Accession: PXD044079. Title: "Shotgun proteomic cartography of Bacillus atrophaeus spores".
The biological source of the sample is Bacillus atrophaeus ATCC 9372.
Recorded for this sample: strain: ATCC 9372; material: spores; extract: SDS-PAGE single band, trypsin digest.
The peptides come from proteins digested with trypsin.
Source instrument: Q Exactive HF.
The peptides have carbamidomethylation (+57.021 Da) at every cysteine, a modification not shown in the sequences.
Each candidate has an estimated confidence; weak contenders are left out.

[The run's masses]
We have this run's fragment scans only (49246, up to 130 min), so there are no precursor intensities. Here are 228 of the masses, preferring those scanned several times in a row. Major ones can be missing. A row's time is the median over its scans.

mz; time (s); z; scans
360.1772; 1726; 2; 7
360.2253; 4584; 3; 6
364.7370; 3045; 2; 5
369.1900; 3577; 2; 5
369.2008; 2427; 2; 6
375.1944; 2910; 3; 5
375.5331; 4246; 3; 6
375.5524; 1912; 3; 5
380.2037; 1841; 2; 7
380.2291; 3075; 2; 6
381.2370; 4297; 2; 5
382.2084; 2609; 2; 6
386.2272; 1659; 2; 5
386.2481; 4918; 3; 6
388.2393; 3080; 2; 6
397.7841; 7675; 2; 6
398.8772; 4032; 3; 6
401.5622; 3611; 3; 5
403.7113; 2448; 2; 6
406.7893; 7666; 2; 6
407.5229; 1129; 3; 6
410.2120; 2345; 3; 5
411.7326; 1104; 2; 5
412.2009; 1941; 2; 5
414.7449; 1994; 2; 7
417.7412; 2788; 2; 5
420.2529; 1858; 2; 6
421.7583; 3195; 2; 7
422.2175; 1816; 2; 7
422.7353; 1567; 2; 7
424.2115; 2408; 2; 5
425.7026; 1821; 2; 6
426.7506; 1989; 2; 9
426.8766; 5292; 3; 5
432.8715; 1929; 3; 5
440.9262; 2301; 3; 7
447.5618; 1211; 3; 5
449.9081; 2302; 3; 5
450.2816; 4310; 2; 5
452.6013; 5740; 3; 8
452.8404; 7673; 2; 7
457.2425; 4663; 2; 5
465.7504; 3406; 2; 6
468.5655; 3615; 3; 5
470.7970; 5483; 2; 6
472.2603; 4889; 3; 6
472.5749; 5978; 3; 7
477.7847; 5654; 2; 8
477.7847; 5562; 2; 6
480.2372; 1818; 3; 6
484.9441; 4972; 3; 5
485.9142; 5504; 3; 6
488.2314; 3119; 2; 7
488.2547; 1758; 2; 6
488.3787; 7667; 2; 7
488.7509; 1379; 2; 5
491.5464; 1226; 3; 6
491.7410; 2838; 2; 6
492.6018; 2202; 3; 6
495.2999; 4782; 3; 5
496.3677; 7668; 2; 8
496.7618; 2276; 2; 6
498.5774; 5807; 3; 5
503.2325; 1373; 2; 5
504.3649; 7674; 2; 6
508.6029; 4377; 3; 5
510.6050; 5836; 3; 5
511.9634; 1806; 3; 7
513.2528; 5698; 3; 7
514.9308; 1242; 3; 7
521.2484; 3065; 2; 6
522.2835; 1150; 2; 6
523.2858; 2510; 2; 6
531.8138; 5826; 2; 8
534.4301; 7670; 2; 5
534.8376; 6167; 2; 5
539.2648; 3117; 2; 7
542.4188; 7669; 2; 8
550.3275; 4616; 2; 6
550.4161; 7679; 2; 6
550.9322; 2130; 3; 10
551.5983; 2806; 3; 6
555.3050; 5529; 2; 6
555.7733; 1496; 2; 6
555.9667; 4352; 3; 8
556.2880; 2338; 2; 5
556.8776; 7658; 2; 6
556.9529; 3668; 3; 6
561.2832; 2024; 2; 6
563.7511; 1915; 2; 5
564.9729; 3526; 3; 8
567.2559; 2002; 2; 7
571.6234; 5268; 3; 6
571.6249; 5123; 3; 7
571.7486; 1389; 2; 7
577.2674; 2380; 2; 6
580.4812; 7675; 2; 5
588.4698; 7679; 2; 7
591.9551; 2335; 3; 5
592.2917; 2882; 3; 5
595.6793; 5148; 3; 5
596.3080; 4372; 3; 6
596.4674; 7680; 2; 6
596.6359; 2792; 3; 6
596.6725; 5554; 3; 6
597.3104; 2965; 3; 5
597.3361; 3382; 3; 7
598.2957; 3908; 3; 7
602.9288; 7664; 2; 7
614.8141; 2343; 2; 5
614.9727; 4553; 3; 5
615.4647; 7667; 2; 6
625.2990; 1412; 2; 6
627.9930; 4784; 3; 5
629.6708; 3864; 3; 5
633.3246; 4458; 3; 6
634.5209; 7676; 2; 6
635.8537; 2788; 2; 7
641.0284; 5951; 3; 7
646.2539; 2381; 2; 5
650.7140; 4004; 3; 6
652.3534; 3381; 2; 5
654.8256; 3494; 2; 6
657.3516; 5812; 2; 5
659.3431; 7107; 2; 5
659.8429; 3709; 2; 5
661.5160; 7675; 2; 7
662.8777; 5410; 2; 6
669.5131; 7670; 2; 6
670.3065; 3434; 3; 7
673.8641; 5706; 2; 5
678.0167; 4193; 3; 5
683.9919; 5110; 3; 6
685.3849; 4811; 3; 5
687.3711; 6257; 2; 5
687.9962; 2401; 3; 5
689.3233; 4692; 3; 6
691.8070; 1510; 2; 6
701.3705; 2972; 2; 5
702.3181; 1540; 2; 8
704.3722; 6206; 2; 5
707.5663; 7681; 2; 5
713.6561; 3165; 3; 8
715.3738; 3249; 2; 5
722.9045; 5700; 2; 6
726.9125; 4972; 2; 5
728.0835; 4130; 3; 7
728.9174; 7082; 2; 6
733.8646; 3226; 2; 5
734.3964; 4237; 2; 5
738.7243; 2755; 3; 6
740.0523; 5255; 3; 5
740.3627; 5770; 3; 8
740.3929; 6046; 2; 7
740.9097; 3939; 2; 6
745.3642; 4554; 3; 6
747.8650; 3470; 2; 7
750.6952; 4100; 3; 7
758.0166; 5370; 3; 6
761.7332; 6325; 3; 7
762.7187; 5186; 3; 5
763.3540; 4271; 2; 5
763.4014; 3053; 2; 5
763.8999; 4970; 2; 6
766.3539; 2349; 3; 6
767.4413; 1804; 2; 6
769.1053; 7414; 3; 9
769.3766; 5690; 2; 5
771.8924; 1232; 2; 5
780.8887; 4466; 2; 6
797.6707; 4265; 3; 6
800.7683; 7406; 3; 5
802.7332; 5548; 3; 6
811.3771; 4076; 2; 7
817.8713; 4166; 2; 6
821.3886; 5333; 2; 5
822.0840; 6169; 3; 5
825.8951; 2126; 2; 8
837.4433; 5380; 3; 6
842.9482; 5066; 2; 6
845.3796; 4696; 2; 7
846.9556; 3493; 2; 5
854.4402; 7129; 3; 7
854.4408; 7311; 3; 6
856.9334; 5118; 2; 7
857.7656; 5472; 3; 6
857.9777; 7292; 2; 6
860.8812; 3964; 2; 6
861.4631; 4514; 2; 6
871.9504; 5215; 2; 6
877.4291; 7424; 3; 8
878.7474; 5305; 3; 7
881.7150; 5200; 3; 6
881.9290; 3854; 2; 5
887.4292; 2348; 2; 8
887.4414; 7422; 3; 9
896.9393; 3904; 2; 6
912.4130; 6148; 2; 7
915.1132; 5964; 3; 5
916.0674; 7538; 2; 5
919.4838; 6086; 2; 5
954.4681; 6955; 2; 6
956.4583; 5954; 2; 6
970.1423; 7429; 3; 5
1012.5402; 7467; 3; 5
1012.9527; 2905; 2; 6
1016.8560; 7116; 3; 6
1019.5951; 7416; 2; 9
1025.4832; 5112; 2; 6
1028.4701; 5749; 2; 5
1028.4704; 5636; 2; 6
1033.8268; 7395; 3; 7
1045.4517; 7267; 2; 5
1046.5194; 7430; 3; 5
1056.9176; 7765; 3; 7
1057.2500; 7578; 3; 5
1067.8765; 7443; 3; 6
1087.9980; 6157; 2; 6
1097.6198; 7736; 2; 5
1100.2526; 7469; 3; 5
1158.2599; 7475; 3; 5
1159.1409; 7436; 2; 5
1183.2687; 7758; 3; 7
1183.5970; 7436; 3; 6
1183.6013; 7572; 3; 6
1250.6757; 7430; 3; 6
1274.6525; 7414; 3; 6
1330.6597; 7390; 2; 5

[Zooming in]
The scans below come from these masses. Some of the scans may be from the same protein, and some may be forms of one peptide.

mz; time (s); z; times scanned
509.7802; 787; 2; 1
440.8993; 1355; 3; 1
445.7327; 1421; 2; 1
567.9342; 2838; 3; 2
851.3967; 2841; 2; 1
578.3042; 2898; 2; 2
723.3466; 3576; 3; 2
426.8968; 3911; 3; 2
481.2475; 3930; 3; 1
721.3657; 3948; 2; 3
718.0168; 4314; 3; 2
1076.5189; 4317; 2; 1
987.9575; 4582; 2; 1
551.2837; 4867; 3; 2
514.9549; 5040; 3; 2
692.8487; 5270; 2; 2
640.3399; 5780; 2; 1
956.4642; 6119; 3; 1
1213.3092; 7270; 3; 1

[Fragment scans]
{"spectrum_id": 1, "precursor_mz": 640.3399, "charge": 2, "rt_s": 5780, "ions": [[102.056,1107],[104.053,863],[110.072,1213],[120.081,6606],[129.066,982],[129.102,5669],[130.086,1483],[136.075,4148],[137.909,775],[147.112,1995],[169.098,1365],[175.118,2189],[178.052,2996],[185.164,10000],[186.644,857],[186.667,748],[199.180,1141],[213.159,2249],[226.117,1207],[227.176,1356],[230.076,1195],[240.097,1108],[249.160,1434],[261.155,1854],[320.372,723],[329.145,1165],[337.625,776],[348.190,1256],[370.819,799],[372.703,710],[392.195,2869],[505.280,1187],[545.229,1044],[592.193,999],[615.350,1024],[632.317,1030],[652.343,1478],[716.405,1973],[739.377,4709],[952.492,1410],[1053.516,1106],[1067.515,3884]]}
Assignments: 104.05 M immonium | 120.08 F immonium | 129.10 y1-H2O | 130.09 y1-NH3 | 147.11 y1 | 185.16 a2 | 213.16 b2 | 230.08 internal DN | 261.16 y2 | 329.15 internal DNV | 348.19 internal SFI | 392.20 y3 | 505.28 y4 | 652.34 y5 | 739.38 y6 | 952.49 y8 | 1067.52 y9
Candidate: VLDNVSFIMNK (prob. 99%)

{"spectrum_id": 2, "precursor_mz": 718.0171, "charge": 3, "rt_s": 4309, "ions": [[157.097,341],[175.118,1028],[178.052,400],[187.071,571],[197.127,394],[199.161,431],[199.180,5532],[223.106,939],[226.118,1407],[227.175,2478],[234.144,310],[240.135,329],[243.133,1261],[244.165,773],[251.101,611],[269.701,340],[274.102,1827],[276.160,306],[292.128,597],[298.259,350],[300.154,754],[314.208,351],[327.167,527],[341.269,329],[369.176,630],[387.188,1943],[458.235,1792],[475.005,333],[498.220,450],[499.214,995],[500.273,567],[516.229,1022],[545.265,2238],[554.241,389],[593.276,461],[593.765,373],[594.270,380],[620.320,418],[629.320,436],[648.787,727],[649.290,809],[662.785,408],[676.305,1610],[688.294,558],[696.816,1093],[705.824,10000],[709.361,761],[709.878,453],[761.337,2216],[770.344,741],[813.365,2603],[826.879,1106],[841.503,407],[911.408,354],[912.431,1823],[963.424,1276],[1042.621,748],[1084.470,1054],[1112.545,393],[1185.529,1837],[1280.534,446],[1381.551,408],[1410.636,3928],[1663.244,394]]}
Assignments: 175.12 y1 | 187.07 internal GE | 199.18 a2 | 226.12 internal PQ | 227.18 b2 | 243.13 internal EL | 274.10 internal SGE | 300.15 internal GEL | 314.21 b3 | 327.17 internal PQT | 387.19 internal LSGE | 458.24 y4 | 499.21 internal PQTGD | 500.27 b5 | 545.27 y5 | 648.79 y12-NH3^2 | 649.29 y12-NH3^2 13C | 676.31 y6 | 696.82 y13-H2O^2 | 705.82 y13^2 | 761.34 y14-H2O^2 | 770.34 y14^2 | 813.37 y7 | 826.88 y15^2 | 911.41 y17-NH3^2 | 912.43 y8 | 963.42 y18^2 | 1084.47 y10 | 1185.53 y11 | 1410.64 y13
Candidate: ILSGELEPQTGDVHMSPGER (prob. 99%)

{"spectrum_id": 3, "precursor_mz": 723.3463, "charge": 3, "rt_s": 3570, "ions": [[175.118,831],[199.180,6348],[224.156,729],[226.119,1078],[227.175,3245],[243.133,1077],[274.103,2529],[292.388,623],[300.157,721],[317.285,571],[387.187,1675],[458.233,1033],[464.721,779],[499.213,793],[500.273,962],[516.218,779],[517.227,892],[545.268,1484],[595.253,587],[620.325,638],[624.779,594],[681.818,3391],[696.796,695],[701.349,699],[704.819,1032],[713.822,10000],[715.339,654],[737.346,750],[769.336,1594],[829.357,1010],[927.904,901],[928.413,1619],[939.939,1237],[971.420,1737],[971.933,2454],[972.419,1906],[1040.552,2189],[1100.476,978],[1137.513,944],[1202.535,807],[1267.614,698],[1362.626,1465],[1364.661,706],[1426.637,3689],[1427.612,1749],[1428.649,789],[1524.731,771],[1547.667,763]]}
Compared with scan 2, this peptide measures about 15.99 Da heavier. Recurring here: that scan's b2, b5, y1, y4 and y5. Shifted by that mass, divided by the ion's charge: that scan's y7 to 829.36, y8 to 928.41, y10 to 1100.48, y13 to 1426.64, y13^2 to 713.82.
Assignments: 175.12 y1 | 199.18 a2 | 226.12 internal PQ | 227.18 b2 | 243.13 internal EL | 274.10 internal SGE | 300.16 internal GEL | 387.19 internal LSGE | 458.23 y4 | 464.72 y8^2 | 499.21 internal PQTGD | 500.27 b5 | 545.27 y5 | 681.82 y13-CH4SO^2 | 704.82 y13-H2O^2 | 713.82 y13^2 | 769.34 y14-H2O^2 | 829.36 y7 | 927.90 y17^2 | 928.41 y8 | 971.42 y18^2 | 1100.48 y10 | 1426.64 y13
Candidate: ILSGELEPQTGDVHM[+15.9949]SPGER (prob. 99%)

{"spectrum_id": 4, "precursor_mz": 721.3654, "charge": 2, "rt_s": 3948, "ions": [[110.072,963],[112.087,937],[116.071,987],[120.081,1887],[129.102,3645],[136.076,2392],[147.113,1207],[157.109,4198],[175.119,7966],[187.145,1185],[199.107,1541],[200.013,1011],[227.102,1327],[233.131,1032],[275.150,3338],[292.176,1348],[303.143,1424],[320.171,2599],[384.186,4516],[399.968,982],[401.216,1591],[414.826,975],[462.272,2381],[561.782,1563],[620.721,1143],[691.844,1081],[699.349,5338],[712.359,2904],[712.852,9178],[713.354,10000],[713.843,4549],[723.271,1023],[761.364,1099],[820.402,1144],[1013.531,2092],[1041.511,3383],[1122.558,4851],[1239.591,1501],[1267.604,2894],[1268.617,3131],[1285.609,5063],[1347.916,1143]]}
Assignments: 112.09 R-NH3 immonium | 120.08 F immonium | 136.08 Y immonium | 157.11 y1-H2O | 175.12 y1 | 199.11 internal TP | 227.10 internal PE | 292.18 a2 | 303.14 b2-NH3 | 320.17 b2 | 384.19 y3-NH3 | 401.22 y3 | 561.78 y9^2 | 712.36 prec-H2O^2 | 712.85 prec-NH3^2 | 713.35 prec-NH3^2 13C | 1041.51 b8 | 1122.56 y9 | 1267.60 b10 | 1268.62 b10 13C | 1285.61 y10
Candidate: RYPYVNFTPER (prob. 90%)

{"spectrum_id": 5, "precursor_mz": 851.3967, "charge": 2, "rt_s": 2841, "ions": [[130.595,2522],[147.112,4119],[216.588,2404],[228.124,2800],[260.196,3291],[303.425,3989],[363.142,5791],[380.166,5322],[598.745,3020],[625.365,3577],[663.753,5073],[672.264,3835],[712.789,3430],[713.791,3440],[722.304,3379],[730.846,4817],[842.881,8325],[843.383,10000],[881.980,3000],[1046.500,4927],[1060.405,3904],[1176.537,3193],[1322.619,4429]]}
Assignments: 147.11 y1 | 260.20 y2 | 363.14 b3-NH3 | 380.17 b3 | 625.37 y5 | 663.75 b10-NH3^2 | 672.26 b10^2 | 712.79 b11-H2O^2 | 842.88 prec-NH3^2 | 843.38 prec-NH3^2 13C | 1060.41 b8-NH3 | 1322.62 y10
Candidate: QNHFEYEEHEVLK (prob. 99%)

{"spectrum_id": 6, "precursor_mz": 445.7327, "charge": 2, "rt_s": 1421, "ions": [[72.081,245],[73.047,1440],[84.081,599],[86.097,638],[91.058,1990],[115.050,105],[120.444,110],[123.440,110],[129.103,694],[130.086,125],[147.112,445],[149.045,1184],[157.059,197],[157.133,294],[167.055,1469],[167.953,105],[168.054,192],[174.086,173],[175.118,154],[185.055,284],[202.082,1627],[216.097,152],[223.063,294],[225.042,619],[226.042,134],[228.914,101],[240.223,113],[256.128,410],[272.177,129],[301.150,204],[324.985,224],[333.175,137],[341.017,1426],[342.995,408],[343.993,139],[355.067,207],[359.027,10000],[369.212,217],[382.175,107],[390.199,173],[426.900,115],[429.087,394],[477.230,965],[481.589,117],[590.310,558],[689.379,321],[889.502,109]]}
Assignments: 72.08 V immonium | 84.08 K-NH3 immonium | 86.10 L/I immonium | 129.10 y1-H2O | 130.09 y1-NH3 | 147.11 y1 | 174.09 a2 | 185.06 b2-NH3 | 202.08 b2 | 301.15 b3 | 333.18 y3 | 390.20 y4 | 477.23 y5 | 590.31 y6 | 689.38 y7
Candidate: SNVLSGGEK (prob. 99%)

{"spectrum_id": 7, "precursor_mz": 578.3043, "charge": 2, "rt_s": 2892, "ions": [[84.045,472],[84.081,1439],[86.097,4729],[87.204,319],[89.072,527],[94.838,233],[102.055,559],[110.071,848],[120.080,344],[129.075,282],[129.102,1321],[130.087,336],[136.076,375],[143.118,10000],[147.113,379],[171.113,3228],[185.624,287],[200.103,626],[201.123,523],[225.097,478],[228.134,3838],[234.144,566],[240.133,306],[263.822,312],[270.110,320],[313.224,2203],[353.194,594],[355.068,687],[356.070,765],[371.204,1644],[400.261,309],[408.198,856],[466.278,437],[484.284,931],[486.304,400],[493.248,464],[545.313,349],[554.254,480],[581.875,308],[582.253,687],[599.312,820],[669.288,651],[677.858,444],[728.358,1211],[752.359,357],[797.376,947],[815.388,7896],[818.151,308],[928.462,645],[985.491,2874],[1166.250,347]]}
Assignments: 84.05 E-H2O immonium | 84.08 K-NH3 immonium | 86.10 L/I immonium | 102.06 E immonium | 110.07 H immonium | 129.10 y1-H2O | 130.09 y1-NH3 | 143.12 a2 | 147.11 y1 | 171.11 b2 | 201.12 internal IS | 225.10 internal HS | 228.13 b3 | 234.14 y2 | 353.19 y3-H2O | 371.20 y3 | 408.20 y7^2 | 466.28 y4-H2O | 484.28 y4 | 493.25 y9^2 | 599.31 y5 | 728.36 y6 | 797.38 y7-H2O | 815.39 y7 | 928.46 y8 | 985.49 y9
Candidate: GLGISEDLHSK (prob. 99%)

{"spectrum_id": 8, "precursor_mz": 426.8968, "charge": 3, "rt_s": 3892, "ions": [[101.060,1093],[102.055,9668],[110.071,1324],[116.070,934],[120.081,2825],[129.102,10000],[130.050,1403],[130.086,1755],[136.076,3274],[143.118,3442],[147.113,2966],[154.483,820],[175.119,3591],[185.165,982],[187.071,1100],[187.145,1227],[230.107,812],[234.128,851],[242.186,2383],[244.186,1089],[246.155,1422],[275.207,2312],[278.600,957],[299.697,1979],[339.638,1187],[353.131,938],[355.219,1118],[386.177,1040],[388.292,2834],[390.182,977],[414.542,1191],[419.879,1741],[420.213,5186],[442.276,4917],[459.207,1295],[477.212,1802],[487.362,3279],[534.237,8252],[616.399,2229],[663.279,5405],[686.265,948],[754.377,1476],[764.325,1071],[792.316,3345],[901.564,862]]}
Assignments: 102.06 E immonium | 120.08 F immonium | 129.10 y1-H2O | 130.09 y1-NH3 | 147.11 y1 | 244.19 y4^2 | 275.21 y2 | 299.70 y5-H2O^2 | 355.22 y6-H2O^2 | 388.29 y3 | 390.18 b3-H2O | 477.21 b4-H2O | 487.36 y4 | 534.24 b5-H2O | 616.40 y5 | 663.28 b6 | 764.33 a7 | 792.32 b7
Candidate: M[+15.9949]LFSGE[-18.0106]EVLKK (prob. 45%) / M[+15.9949]LFS[-18.0106]GEEVLKK (prob. 35%)
The site of the modification is ambiguous.

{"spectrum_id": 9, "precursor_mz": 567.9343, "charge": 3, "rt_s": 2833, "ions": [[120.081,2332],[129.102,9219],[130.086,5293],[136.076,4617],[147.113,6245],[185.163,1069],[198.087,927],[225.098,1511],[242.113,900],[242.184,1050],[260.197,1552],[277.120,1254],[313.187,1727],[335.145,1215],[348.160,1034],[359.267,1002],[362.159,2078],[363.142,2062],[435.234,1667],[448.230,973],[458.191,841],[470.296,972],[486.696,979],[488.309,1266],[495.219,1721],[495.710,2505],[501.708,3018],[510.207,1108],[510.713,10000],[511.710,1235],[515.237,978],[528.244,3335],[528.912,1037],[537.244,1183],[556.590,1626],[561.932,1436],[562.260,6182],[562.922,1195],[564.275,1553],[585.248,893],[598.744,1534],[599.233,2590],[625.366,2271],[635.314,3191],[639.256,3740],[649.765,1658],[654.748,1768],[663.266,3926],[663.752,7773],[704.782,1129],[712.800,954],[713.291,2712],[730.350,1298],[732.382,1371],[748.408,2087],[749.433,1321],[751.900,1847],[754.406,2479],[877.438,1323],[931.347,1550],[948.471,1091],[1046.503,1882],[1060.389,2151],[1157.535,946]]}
Same neutral mass as scan 5, at another charge and at about the same time. Shared peaks include scan 5's y1, y2 and y5.
Assignments: 120.08 F immonium | 129.10 y1-H2O | 130.09 y1-NH3 | 136.08 Y immonium | 147.11 y1 | 225.10 b2-H2O | 260.20 y2 | 277.12 internal FE | 313.19 y5^2 | 359.27 y3 | 362.16 b3-H2O | 363.14 b3-NH3 | 470.30 y4-H2O | 488.31 y4 | 495.22 internal EHEV | 510.21 b4-NH3 | 561.93 prec-H2O^3 | 562.26 prec-NH3^3 | 598.74 b9-H2O^2 | 599.23 b9-NH3^2 | 625.37 y5 | 639.26 b5-NH3 | 663.27 b10-H2O^2 | 663.75 b10-NH3^2 | 712.80 b11-H2O^2 | 713.29 b11-NH3^2 | 730.35 y11^2 | 754.41 y6 | 1060.39 b8-NH3 | 1157.54 y9-H2O
Candidate: QNHFEYEEHEVLK (prob. 99%)

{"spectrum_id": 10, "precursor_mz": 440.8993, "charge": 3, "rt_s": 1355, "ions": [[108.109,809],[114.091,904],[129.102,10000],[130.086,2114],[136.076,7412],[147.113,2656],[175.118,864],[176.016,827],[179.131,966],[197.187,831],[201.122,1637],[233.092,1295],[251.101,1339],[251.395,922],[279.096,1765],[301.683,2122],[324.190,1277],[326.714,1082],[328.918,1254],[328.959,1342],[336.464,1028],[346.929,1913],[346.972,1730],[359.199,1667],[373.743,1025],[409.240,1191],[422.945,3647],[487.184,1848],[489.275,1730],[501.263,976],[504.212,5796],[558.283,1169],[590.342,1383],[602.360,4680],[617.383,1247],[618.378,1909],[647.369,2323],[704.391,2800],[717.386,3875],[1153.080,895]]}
Assignments: 129.10 y1-H2O | 130.09 y1-NH3 | 147.11 y1 | 179.13 y3-NH3^2 | 324.19 y6^2 | 409.24 y8^2 | 487.18 b4-NH3 | 504.21 b4 | 590.34 y5 | 647.37 y6 | 704.39 y7
Candidate: KMEDLGGSEKVK (prob. 90%)

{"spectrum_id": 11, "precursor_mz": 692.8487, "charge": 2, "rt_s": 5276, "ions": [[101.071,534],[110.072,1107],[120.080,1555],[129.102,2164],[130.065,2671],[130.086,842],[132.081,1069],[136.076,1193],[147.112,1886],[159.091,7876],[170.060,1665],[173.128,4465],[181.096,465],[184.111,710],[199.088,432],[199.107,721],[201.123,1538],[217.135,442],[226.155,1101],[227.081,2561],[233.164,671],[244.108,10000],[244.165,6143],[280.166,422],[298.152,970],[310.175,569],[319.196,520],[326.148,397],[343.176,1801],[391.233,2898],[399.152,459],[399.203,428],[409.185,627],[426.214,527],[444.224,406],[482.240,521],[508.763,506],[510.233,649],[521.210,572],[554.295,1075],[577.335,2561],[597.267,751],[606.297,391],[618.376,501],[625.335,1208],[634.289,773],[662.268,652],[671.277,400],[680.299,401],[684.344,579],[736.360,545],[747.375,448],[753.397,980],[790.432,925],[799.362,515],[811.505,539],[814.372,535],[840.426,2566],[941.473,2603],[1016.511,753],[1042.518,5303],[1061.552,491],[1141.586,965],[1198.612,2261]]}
Assignments: 101.07 Q immonium | 120.08 F immonium | 129.10 y1-H2O | 130.09 y1-NH3 | 136.08 Y immonium | 147.11 y1 | 159.09 W immonium | 173.13 internal VT-CO | 201.12 internal VT | 226.16 y2-H2O | 244.11 b2 | 244.17 y2 | 343.18 b3 | 391.23 y3 | 426.21 b4-H2O | 444.22 b4 | 510.23 internal QAYF | 554.30 y4 | 625.34 y5 | 736.36 y6-NH3 | 753.40 y6 | 814.37 b8-NH3 | 840.43 y7 | 941.47 y8 | 1042.52 y9 | 1141.59 y10 | 1198.61 y11
Candidate: WGVTTSQAYFPK (prob. 99%)

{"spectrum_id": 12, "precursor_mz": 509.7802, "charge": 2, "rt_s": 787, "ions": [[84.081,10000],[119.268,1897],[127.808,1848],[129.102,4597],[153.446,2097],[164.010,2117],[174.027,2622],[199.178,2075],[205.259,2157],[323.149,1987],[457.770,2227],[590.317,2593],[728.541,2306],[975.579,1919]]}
Assignments: 84.08 K-NH3 immonium | 129.10 y1-H2O | 590.32 y6
Candidate: KSNVLSGGEK (prob. 60%)

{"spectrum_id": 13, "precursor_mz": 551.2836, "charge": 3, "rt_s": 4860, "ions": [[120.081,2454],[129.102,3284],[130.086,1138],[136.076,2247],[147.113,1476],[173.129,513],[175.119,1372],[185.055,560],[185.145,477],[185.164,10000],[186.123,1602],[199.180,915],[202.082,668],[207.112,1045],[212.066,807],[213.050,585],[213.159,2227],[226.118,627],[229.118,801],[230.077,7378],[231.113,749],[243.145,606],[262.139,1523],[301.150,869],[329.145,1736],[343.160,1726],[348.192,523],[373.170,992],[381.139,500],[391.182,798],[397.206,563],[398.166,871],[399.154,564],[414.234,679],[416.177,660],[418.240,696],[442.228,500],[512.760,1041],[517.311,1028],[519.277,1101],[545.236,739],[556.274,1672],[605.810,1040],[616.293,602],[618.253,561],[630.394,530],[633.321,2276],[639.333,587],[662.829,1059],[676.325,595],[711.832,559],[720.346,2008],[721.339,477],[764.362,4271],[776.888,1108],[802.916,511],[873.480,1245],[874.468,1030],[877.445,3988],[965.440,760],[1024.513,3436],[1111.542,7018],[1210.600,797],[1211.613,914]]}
Compared with scan 1, this peptide measures about 372.16 Da heavier. Shared peaks include scan 1's b2 and y1. Moved by the same mass: that scan's y2 to 633.32 (y5 here), y3 to 764.36 (y6 here), y4 to 877.45 (y7 here), y5 to 1024.51 (y8 here), y6 to 1111.54 (y9 here).
Assignments: 120.08 F immonium | 129.10 y1-H2O | 130.09 y1-NH3 | 147.11 y1 | 185.16 a2 | 202.08 internal DN-CO | 213.16 b2 | 229.12 internal LD | 230.08 internal DN | 243.15 internal NK | 262.14 y2 | 301.15 internal NVS | 329.15 internal DNV | 343.16 internal LDN | 348.19 internal SFI | 373.17 y3-H2O | 391.18 y3 | 414.23 a4 | 416.18 internal DNVS | 442.23 b4 | 512.76 y8^2 | 519.28 y4 | 556.27 y9^2 | 605.81 y10^2 | 616.29 y5-NH3 | 633.32 y5 | 662.83 y11^2 | 711.83 y12-NH3^2 | 720.35 y12^2 | 764.36 y6 | 776.89 y13^2 | 877.45 y7 | 1024.51 y8 | 1111.54 y9 | 1210.60 y10 | 1211.61 y10 13C
Candidate: VLDNVSFIMNKEDK (prob. 99%)

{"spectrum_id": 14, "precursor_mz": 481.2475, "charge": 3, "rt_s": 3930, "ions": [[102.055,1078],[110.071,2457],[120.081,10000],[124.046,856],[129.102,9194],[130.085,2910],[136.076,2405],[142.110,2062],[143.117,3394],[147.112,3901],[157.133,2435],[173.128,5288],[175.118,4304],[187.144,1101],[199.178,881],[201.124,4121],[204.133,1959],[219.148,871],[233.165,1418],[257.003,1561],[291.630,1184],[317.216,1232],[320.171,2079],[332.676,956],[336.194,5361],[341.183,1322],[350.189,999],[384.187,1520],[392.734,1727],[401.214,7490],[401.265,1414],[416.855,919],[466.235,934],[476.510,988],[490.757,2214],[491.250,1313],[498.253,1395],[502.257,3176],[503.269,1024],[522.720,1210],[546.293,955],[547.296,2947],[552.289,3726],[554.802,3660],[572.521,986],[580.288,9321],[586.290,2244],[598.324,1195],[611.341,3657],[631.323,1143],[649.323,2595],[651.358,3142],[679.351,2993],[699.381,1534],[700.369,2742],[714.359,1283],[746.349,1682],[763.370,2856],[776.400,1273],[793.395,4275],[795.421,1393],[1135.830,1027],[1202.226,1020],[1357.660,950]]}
The same neutral mass as scan 4, at another charge and at about the same time. The peaks in common include scan 4's b2, y1 and y3.
Assignments: 102.06 E immonium | 120.08 F immonium | 136.08 Y immonium | 175.12 y1 | 320.17 b2 | 384.19 y3-NH3 | 401.21 y3 | 502.26 y4 | 552.29 a4 | 580.29 b4 | 631.32 y5-H2O | 649.32 y5 | 651.36 a5 | 679.35 b5 | 746.35 y6-NH3 | 763.37 y6 | 793.40 b6
Candidate: RYPYVNFTPER (prob. 99%)

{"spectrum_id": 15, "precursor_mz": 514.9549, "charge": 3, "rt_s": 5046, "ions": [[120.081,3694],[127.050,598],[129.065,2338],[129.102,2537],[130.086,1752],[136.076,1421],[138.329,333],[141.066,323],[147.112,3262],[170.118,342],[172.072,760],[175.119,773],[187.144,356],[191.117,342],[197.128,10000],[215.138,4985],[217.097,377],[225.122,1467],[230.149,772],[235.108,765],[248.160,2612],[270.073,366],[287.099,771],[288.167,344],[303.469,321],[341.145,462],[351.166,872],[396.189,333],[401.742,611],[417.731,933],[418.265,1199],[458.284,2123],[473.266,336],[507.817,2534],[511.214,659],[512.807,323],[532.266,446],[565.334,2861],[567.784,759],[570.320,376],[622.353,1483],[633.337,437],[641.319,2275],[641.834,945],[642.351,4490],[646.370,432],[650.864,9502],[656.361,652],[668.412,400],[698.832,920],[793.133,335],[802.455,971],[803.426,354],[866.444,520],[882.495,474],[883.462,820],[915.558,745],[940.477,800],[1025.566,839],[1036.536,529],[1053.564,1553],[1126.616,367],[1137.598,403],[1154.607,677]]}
Assignments: 129.10 y1-H2O | 130.09 y1-NH3 | 147.11 y1 | 172.07 internal GN | 215.14 a2 | 225.12 b2-H2O | 230.15 y2-H2O | 248.16 y2 | 287.10 internal GND | 396.19 b4-H2O | 401.74 y7^2 | 418.27 y4 | 458.28 y8^2 | 507.82 y9^2 | 511.21 b5-H2O | 565.33 y10^2 | 622.35 y11^2 | 642.35 y12-NH3^2 | 646.37 y6 | 650.86 y12^2 | 915.56 y8
Candidate: EIGNDVLRVEGLTK (prob. 99%)

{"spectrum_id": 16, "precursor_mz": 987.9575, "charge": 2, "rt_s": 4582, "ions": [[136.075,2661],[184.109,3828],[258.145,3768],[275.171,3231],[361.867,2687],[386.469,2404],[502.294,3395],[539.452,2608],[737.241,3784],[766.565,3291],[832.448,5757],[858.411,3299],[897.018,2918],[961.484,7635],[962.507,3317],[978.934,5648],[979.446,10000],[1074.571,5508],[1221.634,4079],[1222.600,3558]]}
Assignments: 136.08 Y immonium | 258.15 y2-NH3 | 275.17 y2 | 502.29 y4 | 737.24 b6-NH3 | 832.45 y7 | 858.41 y14^2 | 961.48 y8 | 978.93 prec-H2O^2 | 979.45 prec-NH3^2 | 1074.57 y9 | 1221.63 y10
Candidate: QMSYDEFLESKDVQQK (prob. 90%)

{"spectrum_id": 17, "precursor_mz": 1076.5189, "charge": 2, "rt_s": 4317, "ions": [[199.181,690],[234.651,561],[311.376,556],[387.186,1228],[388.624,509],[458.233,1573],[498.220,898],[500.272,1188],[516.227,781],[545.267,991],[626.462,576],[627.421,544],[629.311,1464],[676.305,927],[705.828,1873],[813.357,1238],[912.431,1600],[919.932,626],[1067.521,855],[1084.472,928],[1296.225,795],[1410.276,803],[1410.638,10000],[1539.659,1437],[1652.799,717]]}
Same neutral mass as scan 2, at another charge and at about the same time. Shared peaks include that scan's y4, y5, y6, y7, y8, y10, y13 and y13^2.
Assignments: 199.18 a2 | 387.19 internal LSGE | 458.23 y4 | 500.27 b5 | 545.27 y5 | 676.31 y6 | 705.83 y13^2 | 813.36 y7 | 912.43 y8 | 919.93 y17^2 | 1067.52 prec-H2O^2 | 1084.47 y10 | 1410.64 y13 | 1539.66 y14 | 1652.80 y15
Candidate: ILSGELEPQTGDVHMSPGER (prob. 99%)

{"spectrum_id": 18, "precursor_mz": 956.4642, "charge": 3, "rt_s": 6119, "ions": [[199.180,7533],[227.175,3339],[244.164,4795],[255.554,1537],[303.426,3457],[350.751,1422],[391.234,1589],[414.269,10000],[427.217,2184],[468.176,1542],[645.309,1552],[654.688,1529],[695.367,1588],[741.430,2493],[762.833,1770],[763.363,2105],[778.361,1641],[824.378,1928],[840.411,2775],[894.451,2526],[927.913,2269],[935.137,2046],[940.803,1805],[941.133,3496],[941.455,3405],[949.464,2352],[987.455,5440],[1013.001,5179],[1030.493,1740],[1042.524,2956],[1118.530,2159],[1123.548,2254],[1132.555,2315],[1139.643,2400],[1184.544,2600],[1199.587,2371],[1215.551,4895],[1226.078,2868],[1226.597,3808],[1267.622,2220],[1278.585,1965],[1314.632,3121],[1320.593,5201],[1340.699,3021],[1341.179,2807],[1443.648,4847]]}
Assignments: 199.18 a2 | 227.18 b2 | 244.16 y2 | 391.23 y3 | 840.41 y7 | 941.46 y8 | 1042.52 y9 | 1118.53 y20^2 | 1320.59 y24^2
Candidate: IISGEMEADSGTYKWGVTTSQAYFPK as its M+1 isotope (prob. 90%)

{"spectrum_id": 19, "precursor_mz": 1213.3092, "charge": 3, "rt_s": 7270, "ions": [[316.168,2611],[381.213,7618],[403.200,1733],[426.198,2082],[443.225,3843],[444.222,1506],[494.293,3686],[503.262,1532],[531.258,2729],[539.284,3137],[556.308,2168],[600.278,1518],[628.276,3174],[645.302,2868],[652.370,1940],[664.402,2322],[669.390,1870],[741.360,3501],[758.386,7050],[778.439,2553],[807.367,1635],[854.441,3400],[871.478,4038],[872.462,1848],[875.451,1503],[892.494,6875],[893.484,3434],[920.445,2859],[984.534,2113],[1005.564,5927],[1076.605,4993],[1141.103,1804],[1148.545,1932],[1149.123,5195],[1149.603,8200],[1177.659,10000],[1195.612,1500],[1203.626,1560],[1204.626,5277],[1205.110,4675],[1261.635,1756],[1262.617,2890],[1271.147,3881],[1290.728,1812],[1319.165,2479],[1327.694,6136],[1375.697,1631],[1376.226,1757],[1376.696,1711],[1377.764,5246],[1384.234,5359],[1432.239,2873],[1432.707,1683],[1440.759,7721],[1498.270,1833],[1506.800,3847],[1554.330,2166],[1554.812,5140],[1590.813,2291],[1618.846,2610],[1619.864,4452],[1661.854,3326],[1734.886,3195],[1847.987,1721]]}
Assignments: 316.17 b3 | 381.21 y3 | 403.20 b4 | 494.29 y4 | 503.26 a6 | 531.26 b6 | 628.28 b7-NH3 | 645.30 b7 | 664.40 y6 | 741.36 b8-NH3 | 758.39 b8 | 778.44 y7 | 854.44 b9-NH3 | 871.48 b9 | 875.45 y8-NH3 | 892.49 y8 | 984.53 y18-NH3^2 | 1005.56 y9 | 1076.61 y10 | 1149.12 y21^2 | 1177.66 y11 | 1204.63 y22-H2O^2 | 1205.11 y22-NH3^2 | 1262.62 y23-NH3^2 | 1271.15 y23^2 | 1290.73 y12 | 1319.17 y24-NH3^2 | 1327.69 y24^2 | 1375.70 y25-NH3^2 | 1377.76 y13 | 1384.23 y25^2 | 1432.24 y26-NH3^2 | 1440.76 y26^2 | 1506.80 y14 | 1554.33 y28^2 | 1661.85 y31^2 | 1847.99 y17
Candidate: AMLSGANILILDEPTNHLDLESITALNNGLISFK (prob. 99%)

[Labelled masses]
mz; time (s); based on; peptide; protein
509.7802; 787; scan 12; KSNVLSGGEK (uncertain); ABC efflux transporter ATP-binding protein (A0ABN3Z7D6), if the peptide is right
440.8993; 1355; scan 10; KMEDLGGSEKVK; ABC efflux transporter ATP-binding protein (A0ABN3Z7D6)
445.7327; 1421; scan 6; SNVLSGGEK; ABC efflux transporter ATP-binding protein (A0ABN3Z7D6)
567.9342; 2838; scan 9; QNHFEYEEHEVLK; ABC efflux transporter ATP-binding protein (A0ABN3Z7D6)
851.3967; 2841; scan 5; QNHFEYEEHEVLK; ABC efflux transporter ATP-binding protein (A0ABN3Z7D6)
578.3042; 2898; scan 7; GLGISEDLHSK; ABC efflux transporter ATP-binding protein (A0ABN3Z7D6)
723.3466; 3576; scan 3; ILSGELEPQTGDVHM[+15.9949]SPGER; ABC efflux transporter ATP-binding protein (A0ABN3Z7D6)
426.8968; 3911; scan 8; M[+15.9949]LFSGE[-18.0106]EVLKK (only a guess); ABC efflux transporter ATP-binding protein (A0ABN3Z7D6), if the peptide is right
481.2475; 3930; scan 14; RYPYVNFTPER; ABC efflux transporter ATP-binding protein (A0ABN3Z7D6)
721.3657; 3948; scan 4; RYPYVNFTPER; ABC efflux transporter ATP-binding protein (A0ABN3Z7D6)
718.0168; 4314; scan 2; ILSGELEPQTGDVHMSPGER; ABC efflux transporter ATP-binding protein (A0ABN3Z7D6)
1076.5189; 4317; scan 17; ILSGELEPQTGDVHMSPGER; ABC efflux transporter ATP-binding protein (A0ABN3Z7D6)
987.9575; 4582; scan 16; QMSYDEFLESKDVQQK; ABC efflux transporter ATP-binding protein (A0ABN3Z7D6)
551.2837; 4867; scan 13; VLDNVSFIMNKEDK; ABC efflux transporter ATP-binding protein (A0ABN3Z7D6)
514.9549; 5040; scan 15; EIGNDVLRVEGLTK; ABC efflux transporter ATP-binding protein (A0ABN3Z7D6)
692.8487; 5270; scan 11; WGVTTSQAYFPK; ABC efflux transporter ATP-binding protein (A0ABN3Z7D6)
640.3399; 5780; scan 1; VLDNVSFIMNK; ABC efflux transporter ATP-binding protein (A0ABN3Z7D6)
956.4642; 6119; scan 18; IISGEMEADSGTYKWGVTTSQAYFPK as its M+1 isotope; ABC efflux transporter ATP-binding protein (A0ABN3Z7D6)
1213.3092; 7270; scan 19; AMLSGANILILDEPTNHLDLESITALNNGLISFK; ABC efflux transporter ATP-binding protein (A0ABN3Z7D6)

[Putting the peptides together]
- Scans 1, 2, 3, 4, 5, 6, 7, 9, 10, 11, 13, 14, 15, 16, 17, 18 and 19: 13 peptides of ABC efflux transporter ATP-binding protein (BATR1942_04980, A0ABN3Z7D6). These scans cover residues 46-65, 71-83, 141-163, 303-327, 334-347, 364-389, 437-445, 453-486 and 518-533 of its 539 residues. Scans 8 and 12 may belong here too.